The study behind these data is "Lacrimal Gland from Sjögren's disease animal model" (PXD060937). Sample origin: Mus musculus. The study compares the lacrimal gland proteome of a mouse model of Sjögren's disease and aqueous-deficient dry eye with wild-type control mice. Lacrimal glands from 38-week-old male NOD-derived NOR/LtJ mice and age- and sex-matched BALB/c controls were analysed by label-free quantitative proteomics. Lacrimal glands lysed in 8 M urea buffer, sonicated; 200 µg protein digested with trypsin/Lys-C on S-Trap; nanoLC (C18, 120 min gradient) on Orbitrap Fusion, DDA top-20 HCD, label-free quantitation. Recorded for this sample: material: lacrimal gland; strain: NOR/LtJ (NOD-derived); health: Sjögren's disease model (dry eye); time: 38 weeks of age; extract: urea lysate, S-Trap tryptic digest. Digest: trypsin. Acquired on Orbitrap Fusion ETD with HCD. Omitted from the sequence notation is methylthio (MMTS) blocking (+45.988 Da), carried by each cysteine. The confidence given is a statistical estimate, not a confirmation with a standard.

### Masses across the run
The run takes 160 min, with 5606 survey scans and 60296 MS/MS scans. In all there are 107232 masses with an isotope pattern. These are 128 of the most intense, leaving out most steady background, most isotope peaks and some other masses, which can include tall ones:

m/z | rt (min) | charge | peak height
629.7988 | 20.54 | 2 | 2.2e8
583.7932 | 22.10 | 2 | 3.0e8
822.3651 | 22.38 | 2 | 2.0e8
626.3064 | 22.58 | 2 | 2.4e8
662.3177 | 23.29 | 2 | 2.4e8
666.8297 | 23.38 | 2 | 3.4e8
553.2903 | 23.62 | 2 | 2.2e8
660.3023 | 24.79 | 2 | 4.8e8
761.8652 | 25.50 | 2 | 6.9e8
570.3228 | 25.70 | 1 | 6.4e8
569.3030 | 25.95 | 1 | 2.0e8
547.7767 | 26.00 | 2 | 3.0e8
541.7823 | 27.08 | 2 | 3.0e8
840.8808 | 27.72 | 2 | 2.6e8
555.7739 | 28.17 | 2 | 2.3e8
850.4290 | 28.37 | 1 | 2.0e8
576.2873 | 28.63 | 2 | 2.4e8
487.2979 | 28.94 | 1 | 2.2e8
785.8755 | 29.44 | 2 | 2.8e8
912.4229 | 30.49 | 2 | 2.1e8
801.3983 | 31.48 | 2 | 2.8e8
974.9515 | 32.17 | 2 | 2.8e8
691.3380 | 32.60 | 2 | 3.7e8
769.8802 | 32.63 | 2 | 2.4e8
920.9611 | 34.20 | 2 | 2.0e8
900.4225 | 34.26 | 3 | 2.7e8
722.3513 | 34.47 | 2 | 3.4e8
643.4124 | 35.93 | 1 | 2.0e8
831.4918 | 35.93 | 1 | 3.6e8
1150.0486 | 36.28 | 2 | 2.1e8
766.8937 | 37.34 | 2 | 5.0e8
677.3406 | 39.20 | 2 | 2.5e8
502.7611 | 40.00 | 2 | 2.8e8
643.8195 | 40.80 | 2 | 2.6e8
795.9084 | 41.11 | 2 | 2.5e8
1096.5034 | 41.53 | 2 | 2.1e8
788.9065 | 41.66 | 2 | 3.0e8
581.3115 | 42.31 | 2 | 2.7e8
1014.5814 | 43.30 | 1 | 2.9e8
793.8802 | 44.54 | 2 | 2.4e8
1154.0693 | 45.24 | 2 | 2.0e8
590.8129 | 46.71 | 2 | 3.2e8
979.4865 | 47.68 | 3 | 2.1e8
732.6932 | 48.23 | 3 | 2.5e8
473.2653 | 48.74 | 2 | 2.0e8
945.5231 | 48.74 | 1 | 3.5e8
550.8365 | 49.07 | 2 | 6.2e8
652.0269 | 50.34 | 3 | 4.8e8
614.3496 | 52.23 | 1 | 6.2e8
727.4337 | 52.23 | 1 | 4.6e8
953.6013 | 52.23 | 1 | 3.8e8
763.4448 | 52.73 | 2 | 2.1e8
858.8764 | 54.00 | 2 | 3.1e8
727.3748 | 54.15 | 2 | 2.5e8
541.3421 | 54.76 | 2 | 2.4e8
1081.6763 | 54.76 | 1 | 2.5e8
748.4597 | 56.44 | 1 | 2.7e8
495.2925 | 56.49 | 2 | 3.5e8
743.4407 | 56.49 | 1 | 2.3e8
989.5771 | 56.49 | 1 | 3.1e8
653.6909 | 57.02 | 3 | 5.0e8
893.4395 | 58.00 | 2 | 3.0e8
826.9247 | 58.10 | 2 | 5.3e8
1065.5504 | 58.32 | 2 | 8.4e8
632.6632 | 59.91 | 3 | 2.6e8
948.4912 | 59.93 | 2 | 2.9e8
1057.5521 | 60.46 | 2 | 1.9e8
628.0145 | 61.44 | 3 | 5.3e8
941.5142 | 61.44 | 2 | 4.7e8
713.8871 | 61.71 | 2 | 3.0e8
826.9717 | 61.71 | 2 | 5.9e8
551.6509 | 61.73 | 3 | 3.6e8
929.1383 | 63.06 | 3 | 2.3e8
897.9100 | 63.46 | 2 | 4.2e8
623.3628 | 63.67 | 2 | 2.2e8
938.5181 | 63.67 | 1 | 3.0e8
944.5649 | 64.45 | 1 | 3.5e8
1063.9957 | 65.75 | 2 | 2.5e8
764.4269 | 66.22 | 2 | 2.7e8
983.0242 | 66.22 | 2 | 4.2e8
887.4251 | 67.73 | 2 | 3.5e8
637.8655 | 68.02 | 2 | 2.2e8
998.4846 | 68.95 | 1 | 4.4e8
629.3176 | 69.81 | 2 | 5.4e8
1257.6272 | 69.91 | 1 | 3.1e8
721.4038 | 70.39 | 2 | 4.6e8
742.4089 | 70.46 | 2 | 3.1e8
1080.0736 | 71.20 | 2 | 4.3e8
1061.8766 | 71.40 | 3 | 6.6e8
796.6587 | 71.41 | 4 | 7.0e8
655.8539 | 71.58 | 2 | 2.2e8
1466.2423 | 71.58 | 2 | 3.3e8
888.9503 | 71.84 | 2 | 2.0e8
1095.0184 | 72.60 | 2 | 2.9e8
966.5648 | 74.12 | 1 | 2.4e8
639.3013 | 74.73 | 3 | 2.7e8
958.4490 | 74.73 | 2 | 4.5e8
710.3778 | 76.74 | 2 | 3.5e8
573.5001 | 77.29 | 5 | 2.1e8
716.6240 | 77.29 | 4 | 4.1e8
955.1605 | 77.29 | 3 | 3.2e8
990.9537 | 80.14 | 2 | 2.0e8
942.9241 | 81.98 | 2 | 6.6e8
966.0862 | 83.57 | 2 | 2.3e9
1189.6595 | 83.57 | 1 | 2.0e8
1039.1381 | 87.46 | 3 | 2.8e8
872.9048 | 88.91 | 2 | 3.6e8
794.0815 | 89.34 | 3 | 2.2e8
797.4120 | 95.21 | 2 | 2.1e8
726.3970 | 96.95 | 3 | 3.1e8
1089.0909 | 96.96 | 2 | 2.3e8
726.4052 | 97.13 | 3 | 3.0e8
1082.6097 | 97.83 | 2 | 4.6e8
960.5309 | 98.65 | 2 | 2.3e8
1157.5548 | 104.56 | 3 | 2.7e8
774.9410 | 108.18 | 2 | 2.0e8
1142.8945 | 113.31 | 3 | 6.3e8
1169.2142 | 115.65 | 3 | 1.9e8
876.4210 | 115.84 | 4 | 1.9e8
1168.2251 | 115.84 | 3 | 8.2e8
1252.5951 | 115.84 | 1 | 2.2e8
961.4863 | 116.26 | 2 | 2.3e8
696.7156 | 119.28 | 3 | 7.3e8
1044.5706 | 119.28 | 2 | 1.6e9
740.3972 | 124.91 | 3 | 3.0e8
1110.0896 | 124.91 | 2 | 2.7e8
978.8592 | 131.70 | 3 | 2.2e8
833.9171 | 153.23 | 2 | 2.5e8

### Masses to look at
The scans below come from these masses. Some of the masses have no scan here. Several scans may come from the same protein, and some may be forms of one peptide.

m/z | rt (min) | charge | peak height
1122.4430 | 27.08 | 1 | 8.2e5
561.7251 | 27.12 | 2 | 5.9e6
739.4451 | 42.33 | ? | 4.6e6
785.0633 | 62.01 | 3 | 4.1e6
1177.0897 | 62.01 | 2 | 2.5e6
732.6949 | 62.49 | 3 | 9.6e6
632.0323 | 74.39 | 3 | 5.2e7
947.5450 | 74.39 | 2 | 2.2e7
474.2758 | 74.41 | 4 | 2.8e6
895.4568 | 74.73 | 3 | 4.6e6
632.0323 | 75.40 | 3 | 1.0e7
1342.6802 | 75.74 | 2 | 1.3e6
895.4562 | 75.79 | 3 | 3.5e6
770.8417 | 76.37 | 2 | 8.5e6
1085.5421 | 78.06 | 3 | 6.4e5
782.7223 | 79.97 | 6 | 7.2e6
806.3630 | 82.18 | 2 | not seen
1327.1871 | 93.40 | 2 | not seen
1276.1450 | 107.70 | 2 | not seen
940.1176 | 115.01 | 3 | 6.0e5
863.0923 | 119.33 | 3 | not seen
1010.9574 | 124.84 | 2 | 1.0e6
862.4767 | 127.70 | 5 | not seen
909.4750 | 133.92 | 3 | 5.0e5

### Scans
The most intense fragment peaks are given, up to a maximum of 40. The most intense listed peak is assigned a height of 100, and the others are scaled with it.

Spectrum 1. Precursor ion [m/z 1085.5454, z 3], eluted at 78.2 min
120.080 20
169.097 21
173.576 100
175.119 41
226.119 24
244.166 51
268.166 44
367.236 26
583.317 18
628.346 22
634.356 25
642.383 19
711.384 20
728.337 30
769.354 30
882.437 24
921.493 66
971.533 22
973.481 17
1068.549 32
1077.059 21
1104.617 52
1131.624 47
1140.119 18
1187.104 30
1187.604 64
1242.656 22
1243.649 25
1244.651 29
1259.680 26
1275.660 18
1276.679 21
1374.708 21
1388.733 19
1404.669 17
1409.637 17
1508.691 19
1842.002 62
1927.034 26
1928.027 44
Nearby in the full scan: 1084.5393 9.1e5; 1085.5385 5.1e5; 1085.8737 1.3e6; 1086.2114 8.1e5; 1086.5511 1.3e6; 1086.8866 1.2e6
Fragment ions:
m/z 175.12: y1 +R
m/z 1275.66: y10
m/z 1388.73: y11 +L
m/z 1187.10: y21++
m/z 1243.65: y22++ +L
m/z 769.35: b8
m/z 882.44: b9 +L
m/z 120.08: immonium F
m/z 1187.60: y21++ iso1
Top candidate: SGTIGSHELPGAFEAAGFHLNEHLYSMIIR
Confidence in the match: 60%
Alternatives: something else - 40%
Protein: Calpain small subunit 1 (Capns1, O88456), if the peptide is right

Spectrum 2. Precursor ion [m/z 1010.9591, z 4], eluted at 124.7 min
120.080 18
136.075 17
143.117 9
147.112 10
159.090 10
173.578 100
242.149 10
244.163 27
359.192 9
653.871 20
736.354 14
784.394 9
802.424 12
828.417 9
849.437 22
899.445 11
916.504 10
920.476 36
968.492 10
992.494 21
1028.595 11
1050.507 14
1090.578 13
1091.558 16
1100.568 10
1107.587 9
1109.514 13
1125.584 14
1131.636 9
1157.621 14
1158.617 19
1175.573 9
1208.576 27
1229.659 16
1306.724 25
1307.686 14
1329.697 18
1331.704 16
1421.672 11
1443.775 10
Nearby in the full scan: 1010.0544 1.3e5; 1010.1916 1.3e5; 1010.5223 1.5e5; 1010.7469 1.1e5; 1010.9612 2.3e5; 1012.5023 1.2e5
Fragment ions:
m/z 147.11: y1 +K
m/z 736.35: y6
m/z 849.44: y7 +L
m/z 920.48: y8 +A
m/z 1090.58: y10 +GI
m/z 1175.57: b11
m/z 143.12: a2
m/z 242.15: int. AGI
m/z 120.08: immonium F
m/z 136.08: immonium Y
Top candidate: GILGYTEDQVVSCDFNSNSHSSTFDAGAGIALNDNFVK via the M+2 peak
Confidence in the match: 55%
Alternatives: something else - 45%
Protein: Glyceraldehyde-3-phosphate dehydrogenase (Gapdh, P16858), if the peptide is right

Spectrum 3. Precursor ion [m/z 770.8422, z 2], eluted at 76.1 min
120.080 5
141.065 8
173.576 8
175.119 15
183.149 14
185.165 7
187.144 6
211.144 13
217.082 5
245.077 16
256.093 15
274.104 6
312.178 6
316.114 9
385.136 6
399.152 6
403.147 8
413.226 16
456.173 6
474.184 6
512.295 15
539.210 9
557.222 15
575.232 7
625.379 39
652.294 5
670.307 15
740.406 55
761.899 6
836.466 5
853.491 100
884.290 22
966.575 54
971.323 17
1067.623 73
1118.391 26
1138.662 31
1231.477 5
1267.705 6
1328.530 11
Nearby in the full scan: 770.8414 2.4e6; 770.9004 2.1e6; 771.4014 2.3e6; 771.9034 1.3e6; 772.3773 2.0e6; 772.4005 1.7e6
Fragment ions:
m/z 175.12: y1 +R
m/z 884.29: y7
m/z 971.32: y8 +S
m/z 1118.39: y9 +F
m/z 1231.48: y10 +L
m/z 1328.53: y11 +P
m/z 185.17: a2
m/z 120.08: immonium F
Top candidate: VIPLFSPQCGECR
Confidence in the match: 99%
Protein: Alcohol dehydrogenase 1 (Adh1, P00329)

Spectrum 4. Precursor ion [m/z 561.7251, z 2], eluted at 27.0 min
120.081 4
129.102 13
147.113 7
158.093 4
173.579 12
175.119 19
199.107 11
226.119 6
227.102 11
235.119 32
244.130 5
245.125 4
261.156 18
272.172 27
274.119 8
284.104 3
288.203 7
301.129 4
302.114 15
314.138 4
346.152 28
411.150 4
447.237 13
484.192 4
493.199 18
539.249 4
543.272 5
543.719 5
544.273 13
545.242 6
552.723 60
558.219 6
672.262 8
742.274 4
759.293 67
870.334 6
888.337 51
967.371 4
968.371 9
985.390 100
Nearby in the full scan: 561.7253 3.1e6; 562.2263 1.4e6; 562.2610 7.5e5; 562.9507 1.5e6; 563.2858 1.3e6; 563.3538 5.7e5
Fragment ions:
m/z 175.12: y1 +R
m/z 411.15: y3 +CS
m/z 558.22: y4 +F
m/z 672.26: y5 +N
m/z 759.29: y6 +S
m/z 888.34: y7 +E
m/z 985.39: y8 +P
m/z 493.20: y8++
m/z 235.12: b2 +HP
m/z 158.09: y1-NH3
m/z 245.13: y2-NH3
m/z 742.27: y6-NH3
m/z 870.33: y7-H2O
m/z 967.37: y8-H2O
m/z 968.37: y8-NH3
m/z 484.19: y8-H2O++
m/z 346.15: b3-H2O
m/z 274.12: b5-H2O++
m/z 552.72: parent-H2O++
m/z 199.11: int. PE-CO
m/z 227.10: int. PE
m/z 314.14: int. PES
m/z 120.08: immonium F
Top candidate: HPESNFCSR
Confidence in the match: 99%
Protein: Alcohol dehydrogenase 1 (Adh1, P00329)

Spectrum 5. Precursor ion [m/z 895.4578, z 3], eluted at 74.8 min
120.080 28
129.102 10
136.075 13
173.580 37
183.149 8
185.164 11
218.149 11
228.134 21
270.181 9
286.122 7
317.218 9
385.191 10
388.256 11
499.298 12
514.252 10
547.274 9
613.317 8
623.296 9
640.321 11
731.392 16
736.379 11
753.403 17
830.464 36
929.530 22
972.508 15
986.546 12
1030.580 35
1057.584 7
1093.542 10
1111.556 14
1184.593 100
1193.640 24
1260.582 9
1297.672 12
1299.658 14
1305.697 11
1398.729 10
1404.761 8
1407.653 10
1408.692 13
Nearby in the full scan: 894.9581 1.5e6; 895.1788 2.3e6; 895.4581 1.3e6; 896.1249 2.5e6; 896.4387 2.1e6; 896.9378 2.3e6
Fragment ions:
m/z 218.15: y2 +AK
m/z 317.22: y3 +V
m/z 388.26: y4 +A
m/z 731.39: y7 +DDI
m/z 830.46: y8 +V
m/z 929.53: y9 +V
m/z 1030.58: y10 +T
m/z 1193.64: y11 +Y
m/z 640.32: b5
m/z 753.40: b6 +I
m/z 129.10: y1-H2O
m/z 623.30: b5-NH3
m/z 736.38: b6-NH3
m/z 1111.56: b10-H2O
m/z 120.08: immonium F
m/z 136.08: immonium Y
Top candidate: QIHNFISTSTFSQYTVVDDIAVAK
Confidence in the match: 90%
Protein: Alcohol dehydrogenase 1 (Adh1, P00329)

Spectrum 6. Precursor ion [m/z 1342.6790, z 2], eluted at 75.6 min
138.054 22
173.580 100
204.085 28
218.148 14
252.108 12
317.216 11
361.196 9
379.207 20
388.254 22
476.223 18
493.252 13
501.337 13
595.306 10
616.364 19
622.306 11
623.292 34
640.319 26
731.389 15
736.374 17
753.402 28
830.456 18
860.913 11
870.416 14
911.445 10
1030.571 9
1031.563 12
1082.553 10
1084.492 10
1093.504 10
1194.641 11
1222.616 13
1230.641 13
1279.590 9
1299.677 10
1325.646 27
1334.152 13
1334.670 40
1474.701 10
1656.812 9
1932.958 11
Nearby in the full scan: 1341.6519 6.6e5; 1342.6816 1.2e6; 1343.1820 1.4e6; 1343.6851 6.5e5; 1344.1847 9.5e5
The same neutral mass as scan 5, in a different charge state. The peaks in common include that scan's b5, b6, y2, y3, y4, y7, y8 and y10.
Fragment ions:
m/z 218.15: y2 +AK
m/z 317.22: y3 +V
m/z 388.25: y4 +A
m/z 501.34: y5 +I
m/z 616.36: y6 +D
m/z 731.39: y7 +D
m/z 830.46: y8 +V
m/z 1030.57: y10 +TV
m/z 379.21: b3 +QIH
m/z 493.25: b4 +N
m/z 640.32: b5 +F
m/z 753.40: b6 +I
m/z 361.20: b3-H2O
m/z 476.22: b4-NH3
m/z 622.31: b5-H2O
m/z 623.29: b5-NH3
m/z 736.37: b6-NH3
m/z 1474.70: b13-NH3
m/z 1334.15: parent-NH3++
m/z 252.11: int. HN
Top candidate: QIHNFISTSTFSQYTVVDDIAVAK
Confidence in the match: 99%
Protein: Alcohol dehydrogenase 1 (Adh1, P00329)

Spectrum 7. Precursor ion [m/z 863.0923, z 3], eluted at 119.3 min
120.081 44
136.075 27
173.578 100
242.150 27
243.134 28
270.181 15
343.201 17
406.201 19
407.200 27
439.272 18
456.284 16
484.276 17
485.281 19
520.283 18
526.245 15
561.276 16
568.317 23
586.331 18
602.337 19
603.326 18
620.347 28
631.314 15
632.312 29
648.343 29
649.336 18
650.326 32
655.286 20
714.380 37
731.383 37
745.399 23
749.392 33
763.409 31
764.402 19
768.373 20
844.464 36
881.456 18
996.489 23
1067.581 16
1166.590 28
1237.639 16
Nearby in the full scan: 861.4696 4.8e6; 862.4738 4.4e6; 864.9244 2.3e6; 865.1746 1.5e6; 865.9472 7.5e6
Fragment ions:
m/z 526.25: y4
m/z 655.29: y5 +E
m/z 768.37: y6 +L
m/z 881.46: y7 +L
m/z 996.49: y8 +D
m/z 1166.59: y10 +GL
m/z 1237.64: y11 +A
m/z 270.18: b3 +GVI
m/z 242.15: int. AGL
m/z 120.08: immonium F
m/z 136.08: immonium Y
Top candidate: GVILTSECPGIFSAGLDLLEMYGR
Confidence in the match: 90%
Protein: Enoyl-CoA delta isomerase 1, mitochondrial (Eci1, P42125)

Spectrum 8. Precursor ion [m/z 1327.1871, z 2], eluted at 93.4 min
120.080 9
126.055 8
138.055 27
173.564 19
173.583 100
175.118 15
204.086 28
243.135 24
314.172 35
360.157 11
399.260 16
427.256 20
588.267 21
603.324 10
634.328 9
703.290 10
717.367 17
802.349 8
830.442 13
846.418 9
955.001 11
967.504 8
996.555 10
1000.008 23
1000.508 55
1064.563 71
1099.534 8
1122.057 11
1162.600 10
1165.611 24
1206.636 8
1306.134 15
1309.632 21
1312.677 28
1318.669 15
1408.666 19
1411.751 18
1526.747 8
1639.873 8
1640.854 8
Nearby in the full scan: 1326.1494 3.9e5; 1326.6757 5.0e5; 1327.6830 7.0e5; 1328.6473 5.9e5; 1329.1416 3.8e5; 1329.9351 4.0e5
Fragment ions:
m/z 175.12: y1 +R
m/z 603.32: y5
m/z 717.37: y6 +N
m/z 967.50: y8 +HL
m/z 1064.56: y9 +P
m/z 1165.61: y10 +T
m/z 1312.68: y11 +F
m/z 1411.75: y12 +V
m/z 1639.87: y14 +LD
m/z 1000.01: y17++ +PFD
m/z 243.14: b2 +LE
m/z 314.17: b3 +A
m/z 427.26: b4 +L
m/z 399.26: a4
m/z 1318.67: parent-NH3++
m/z 360.16: int. DPF
m/z 588.27: int. PFDLD
m/z 120.08: immonium F
Top candidate: LEALIDPFDLDVFTPHLNSNLNR
Confidence in the match: 99%
Protein: Conserved oligomeric Golgi complex subunit 1 (Cog1, Q9Z160)

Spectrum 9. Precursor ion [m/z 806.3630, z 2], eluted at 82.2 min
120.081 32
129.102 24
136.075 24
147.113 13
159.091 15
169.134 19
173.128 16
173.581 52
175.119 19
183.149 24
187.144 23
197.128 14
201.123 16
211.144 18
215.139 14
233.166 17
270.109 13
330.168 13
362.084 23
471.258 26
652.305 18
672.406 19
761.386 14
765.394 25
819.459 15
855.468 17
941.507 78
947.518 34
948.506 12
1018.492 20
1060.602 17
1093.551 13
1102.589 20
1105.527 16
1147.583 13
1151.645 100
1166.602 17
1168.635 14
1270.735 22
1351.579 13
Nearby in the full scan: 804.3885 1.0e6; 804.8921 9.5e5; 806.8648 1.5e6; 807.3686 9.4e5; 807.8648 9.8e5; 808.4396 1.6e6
Fragment ions:
m/z 147.11: y1 +K
m/z 1018.49: y8
m/z 1105.53: y9 +S
m/z 1351.58: y11 +PC
m/z 129.10: y1-H2O
m/z 233.17: a2
m/z 120.08: immonium F
m/z 136.08: immonium Y
Top candidate: FIPCSPFSDYVYK
Confidence in the match: 90%
Protein: Dihydropyrimidinase-related protein 3 (Dpysl3, Q62188)
Probable co-eluting peptide: DCPVPLPGDGDLLVR/2 at m/z 806.40, with y1 175.12, b3 362.08, y6 672.41, y9 941.51, y11 1151.65

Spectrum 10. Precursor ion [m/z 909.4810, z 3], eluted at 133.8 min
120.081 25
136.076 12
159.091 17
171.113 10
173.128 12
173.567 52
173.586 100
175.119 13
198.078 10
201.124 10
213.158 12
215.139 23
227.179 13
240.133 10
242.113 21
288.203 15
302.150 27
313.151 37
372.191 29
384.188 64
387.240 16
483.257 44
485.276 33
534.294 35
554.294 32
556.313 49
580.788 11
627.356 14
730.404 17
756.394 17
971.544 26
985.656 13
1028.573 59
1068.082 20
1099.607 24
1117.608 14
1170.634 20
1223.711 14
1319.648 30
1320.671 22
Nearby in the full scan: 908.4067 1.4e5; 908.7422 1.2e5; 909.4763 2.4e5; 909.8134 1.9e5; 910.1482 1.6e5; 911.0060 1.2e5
Fragment ions:
m/z 175.12: y1 +R
m/z 288.20: y2 +L
m/z 730.40: y6
m/z 971.54: y9 +GAL
m/z 1028.57: y10 +G
m/z 1099.61: y11 +A
m/z 1170.63: y12 +A
m/z 1319.65: y13 +C
m/z 242.11: b2 +(ac)-AQ
m/z 313.15: b3 +A
m/z 384.19: b4 +A
m/z 483.26: b5 +V
m/z 554.29: b6 +A
Top candidate: (ac)-AQAAVAVAEVTQLLCAAGGALELAELR
Confidence in the match: 99%
Protein: Protein mono-ADP-ribosyltransferase PARP12 (Parp12, Q8BZ20)

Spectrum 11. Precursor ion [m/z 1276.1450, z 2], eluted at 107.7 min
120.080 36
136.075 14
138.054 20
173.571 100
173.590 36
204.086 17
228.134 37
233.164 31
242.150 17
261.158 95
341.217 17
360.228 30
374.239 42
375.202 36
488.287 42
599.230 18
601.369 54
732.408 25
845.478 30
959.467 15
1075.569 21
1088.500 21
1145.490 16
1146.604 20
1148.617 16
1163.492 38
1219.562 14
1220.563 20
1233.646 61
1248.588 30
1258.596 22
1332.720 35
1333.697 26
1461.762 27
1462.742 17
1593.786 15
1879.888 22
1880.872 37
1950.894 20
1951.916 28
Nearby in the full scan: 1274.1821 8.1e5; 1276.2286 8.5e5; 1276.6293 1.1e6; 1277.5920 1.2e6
Fragment ions:
m/z 374.24: y3 +LNK
m/z 732.41: y6 +MNI
m/z 845.48: y7 +L
m/z 1075.57: y9 +TE
m/z 1146.60: y10 +A
m/z 1233.65: y11 +S
m/z 1332.72: y12 +V
m/z 1461.76: y13 +E
m/z 1879.89: y17
m/z 261.16: b2 +LF
m/z 360.23: b3 +V
m/z 488.29: b4 +Q
m/z 601.37: b5 +L
m/z 959.47: b9
m/z 1219.56: b11 +ME
m/z 1950.89: b18
m/z 233.16: a2
m/z 228.13: int. VQ
m/z 242.15: int. QL
m/z 341.22: int. VQL
m/z 375.20: int. FVQ
m/z 120.08: immonium F
m/z 1220.56: b11 iso1
Top candidate: LFVQLAGDDMEVSATELMNILNK
Confidence in the match: 99%
Protein: Calpain small subunit 1 (Capns1, O88456)

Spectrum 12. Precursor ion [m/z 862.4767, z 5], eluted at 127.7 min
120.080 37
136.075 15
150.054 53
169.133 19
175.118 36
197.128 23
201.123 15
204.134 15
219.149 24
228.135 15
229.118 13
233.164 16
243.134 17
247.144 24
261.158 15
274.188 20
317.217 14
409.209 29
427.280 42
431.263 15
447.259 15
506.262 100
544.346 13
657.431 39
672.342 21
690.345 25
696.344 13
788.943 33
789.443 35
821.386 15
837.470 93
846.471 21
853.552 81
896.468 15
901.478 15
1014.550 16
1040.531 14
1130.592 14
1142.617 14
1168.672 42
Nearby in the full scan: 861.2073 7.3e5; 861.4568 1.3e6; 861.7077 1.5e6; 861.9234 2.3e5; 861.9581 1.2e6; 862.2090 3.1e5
Fragment ions:
m/z 204.13: y2 +GK
m/z 317.22: y3 +I
m/z 431.26: y4 +N
m/z 544.35: y5 +L
m/z 657.43: y6 +I
m/z 853.55: y8 +PV
m/z 427.28: y8++
m/z 1168.67: y11 +PSM
m/z 788.94: y15++
m/z 837.47: y16++ +P
m/z 247.14: b2 +VF
m/z 447.26: b4 +LS
m/z 901.48: b8
m/z 1014.55: b9 +L
m/z 1142.62: b10 +Q
m/z 219.15: a2
m/z 169.13: int. VP-CO
m/z 197.13: int. VP
m/z 201.12: int. LS
m/z 228.14: int. VQ
m/z 229.12: int. DL
m/z 233.16: int. FL-CO
m/z 243.13: int. LE
m/z 261.16: int. FL
m/z 409.21: int. PPVD
m/z 506.26: int. PPPVD
m/z 120.08: immonium F
m/z 789.44: y15++ iso1
Top candidate: VFLSPDLELQLQNVVQELDLEIVPPPVDPSMPVILNIGK
Confidence in the match: 90%
Protein: ATP-dependent RNA helicase A (Dhx9, O70133)

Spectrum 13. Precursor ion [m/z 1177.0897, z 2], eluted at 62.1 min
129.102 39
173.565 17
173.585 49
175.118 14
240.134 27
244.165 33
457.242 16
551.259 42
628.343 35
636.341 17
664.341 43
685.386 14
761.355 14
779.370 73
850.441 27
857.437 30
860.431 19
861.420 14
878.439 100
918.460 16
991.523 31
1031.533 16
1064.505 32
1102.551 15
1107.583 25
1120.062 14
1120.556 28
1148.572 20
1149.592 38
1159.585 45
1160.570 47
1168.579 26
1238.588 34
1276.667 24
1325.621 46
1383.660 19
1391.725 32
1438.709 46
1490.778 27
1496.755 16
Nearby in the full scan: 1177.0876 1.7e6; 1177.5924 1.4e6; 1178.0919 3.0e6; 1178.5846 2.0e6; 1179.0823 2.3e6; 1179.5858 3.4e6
Fragment ions:
m/z 244.17: y2 +KP
m/z 685.39: y6
m/z 857.44: y8 +GD
m/z 1107.58: y10 +HI
m/z 1391.73: y13 +GNL
m/z 1490.78: y14 +V
m/z 1148.57: y21++
m/z 457.24: b5
m/z 1383.66: b13
m/z 1496.76: b14 +I
m/z 861.42: b17-H2O++
m/z 1168.58: parent-NH3++
Top candidate: GLQGTYQDVGNLHIGDAQLEKP
Confidence in the match: 90%
Protein: B-cell antigen receptor complex-associated protein alpha chain (Cd79a, P11911)

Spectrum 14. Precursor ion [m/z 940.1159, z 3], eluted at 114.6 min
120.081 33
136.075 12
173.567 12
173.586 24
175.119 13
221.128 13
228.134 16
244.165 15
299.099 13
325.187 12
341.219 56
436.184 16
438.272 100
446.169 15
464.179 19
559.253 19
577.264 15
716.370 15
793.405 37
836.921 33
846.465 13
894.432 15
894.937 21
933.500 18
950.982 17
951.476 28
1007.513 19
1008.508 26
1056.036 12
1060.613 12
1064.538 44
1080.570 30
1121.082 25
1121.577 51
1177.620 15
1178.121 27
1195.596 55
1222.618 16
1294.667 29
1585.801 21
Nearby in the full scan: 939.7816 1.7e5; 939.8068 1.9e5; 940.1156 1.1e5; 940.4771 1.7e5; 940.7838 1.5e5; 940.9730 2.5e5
Fragment ions:
m/z 244.17: y2 +PK
m/z 341.22: y3 +P
m/z 438.27: y4 +P
m/z 894.43: y15-H2O++
m/z 894.94: y15-NH3++
m/z 221.13: a2
m/z 325.19: int. PVQ
m/z 120.08: immonium F
m/z 136.08: immonium Y
Top candidate: TFPVQEYFLEDCIQMTQFIPPPK via the M+1 peak
Confidence in the match: 50%
Alternatives: something else - 50%
Protein: ATP-dependent RNA helicase A (Dhx9, O70133), if the peptide is right

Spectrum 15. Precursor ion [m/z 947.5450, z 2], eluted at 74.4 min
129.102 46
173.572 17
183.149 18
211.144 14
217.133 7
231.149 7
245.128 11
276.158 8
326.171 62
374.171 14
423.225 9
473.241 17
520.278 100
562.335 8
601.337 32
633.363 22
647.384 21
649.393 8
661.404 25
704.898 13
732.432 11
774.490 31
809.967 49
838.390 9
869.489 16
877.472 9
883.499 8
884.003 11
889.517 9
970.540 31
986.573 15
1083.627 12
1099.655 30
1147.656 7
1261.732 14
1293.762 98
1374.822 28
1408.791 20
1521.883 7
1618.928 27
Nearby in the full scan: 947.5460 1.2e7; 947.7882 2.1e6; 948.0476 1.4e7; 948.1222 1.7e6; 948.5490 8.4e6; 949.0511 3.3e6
Fragment ions:
m/z 276.16: y2 +EK
m/z 423.23: y3 +F
m/z 520.28: y4 +P
m/z 633.36: y5 +L
m/z 732.43: y6 +V
m/z 869.49: y7 +H
m/z 970.54: y8 +T
m/z 1083.63: y9 +I
m/z 1293.76: y11 +PL
m/z 647.38: y11++
m/z 1408.79: y12 +D
m/z 704.90: y12++
m/z 1521.88: y13 +L
m/z 883.50: y15++ +FP
m/z 601.34: b5
m/z 1261.73: b11
m/z 1374.82: b12 +L
m/z 1618.93: b14 +PF
m/z 809.97: b14++
m/z 129.10: y1-H2O
m/z 183.15: int. PL-CO
m/z 211.14: int. PL
m/z 217.13: int. FP-CO
m/z 245.13: int. FP
m/z 326.17: int. PLD
m/z 374.17: int. PFE
m/z 473.24: int. FPLD
m/z 562.34: int. PLITH
m/z 649.39: int. PLDPLI
m/z 661.40: int. PLITHV
m/z 884.00: y15++ iso1
Top candidate: KFPLDPLITHVLPFEK
Confidence in the match: 99%
Protein: Alcohol dehydrogenase 1 (Adh1, P00329)

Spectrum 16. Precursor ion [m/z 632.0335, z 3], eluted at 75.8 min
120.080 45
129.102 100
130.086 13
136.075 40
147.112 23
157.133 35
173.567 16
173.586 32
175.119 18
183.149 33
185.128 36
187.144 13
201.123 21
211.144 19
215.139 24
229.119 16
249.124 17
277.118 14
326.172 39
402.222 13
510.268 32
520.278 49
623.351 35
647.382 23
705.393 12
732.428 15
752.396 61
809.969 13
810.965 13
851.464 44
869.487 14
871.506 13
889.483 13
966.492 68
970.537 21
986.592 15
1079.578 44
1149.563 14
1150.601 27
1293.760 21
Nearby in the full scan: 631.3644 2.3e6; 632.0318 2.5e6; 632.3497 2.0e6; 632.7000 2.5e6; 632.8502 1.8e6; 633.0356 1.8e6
The same neutral mass as scan 15, at another charge. Recurring here: that scan's b14++, y4, y6, y7, y8, y11 and y11++.
Fragment ions:
m/z 147.11: y1 +K
m/z 520.28: y4 +PFE
m/z 732.43: y6 +VL
m/z 869.49: y7 +H
m/z 970.54: y8 +T
m/z 1293.76: y11 +PLI
m/z 647.38: y11++
m/z 809.97: b14++
m/z 129.10: y1-H2O
m/z 130.09: y1-NH3
m/z 326.17: int. PLD
m/z 120.08: immonium F
Top candidate: KFPLDPLITHVLPFEK
Confidence in the match: 90%
Protein: Alcohol dehydrogenase 1 (Adh1, P00329)

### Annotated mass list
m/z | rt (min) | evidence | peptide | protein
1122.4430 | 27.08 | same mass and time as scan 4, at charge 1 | HPESNFCSR | Adh1
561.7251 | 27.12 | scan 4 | HPESNFCSR | Adh1
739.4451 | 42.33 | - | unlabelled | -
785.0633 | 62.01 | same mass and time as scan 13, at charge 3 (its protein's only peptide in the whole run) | GLQGTYQDVGNLHIGDAQLEKP | Cd79a (rests on one peptide)
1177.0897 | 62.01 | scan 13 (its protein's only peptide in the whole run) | GLQGTYQDVGNLHIGDAQLEKP | Cd79a (rests on one peptide)
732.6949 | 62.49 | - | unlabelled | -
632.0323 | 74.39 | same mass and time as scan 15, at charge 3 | KFPLDPLITHVLPFEK | Adh1
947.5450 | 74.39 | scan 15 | KFPLDPLITHVLPFEK | Adh1
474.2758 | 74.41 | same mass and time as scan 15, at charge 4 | KFPLDPLITHVLPFEK | Adh1
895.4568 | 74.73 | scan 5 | QIHNFISTSTFSQYTVVDDIAVAK | Adh1
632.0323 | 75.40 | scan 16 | KFPLDPLITHVLPFEK | Adh1
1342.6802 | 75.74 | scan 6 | QIHNFISTSTFSQYTVVDDIAVAK | Adh1
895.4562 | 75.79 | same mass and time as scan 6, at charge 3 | QIHNFISTSTFSQYTVVDDIAVAK | Adh1
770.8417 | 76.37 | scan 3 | VIPLFSPQCGECR | Adh1
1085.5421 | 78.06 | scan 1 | SGTIGSHELPGAFEAAGFHLNEHLYSMIIR (uncertain) | Capns1, if the peptide is right
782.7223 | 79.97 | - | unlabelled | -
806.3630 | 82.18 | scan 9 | FIPCSPFSDYVYK | Dpysl3
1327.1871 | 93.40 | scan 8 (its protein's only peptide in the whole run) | LEALIDPFDLDVFTPHLNSNLNR | Cog1 (rests on one peptide)
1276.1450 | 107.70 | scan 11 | LFVQLAGDDMEVSATELMNILNK | Capns1
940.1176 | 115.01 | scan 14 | TFPVQEYFLEDCIQMTQFIPPPK via the M+1 peak (only a guess) | Dhx9, if the peptide is right
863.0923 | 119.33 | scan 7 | GVILTSECPGIFSAGLDLLEMYGR | Eci1
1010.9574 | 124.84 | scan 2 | GILGYTEDQVVSCDFNSNSHSSTFDAGAGIALNDNFVK via the M+2 peak (uncertain) | Gapdh, if the peptide is right
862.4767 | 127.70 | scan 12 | VFLSPDLELQLQNVVQELDLEIVPPPVDPSMPVILNIGK | Dhx9
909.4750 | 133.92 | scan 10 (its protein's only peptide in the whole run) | (ac)-AQAAVAVAEVTQLLCAAGGALELAELR | Parp12 (rests on one peptide)

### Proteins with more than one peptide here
- Scans 3, 4, 5, 6, 15 and 16: 4 peptides of Alcohol dehydrogenase 1 (Adh1, P00329). These scans cover residues 90-102, 106-114, 137-160 and 340-355 of its 375 residues.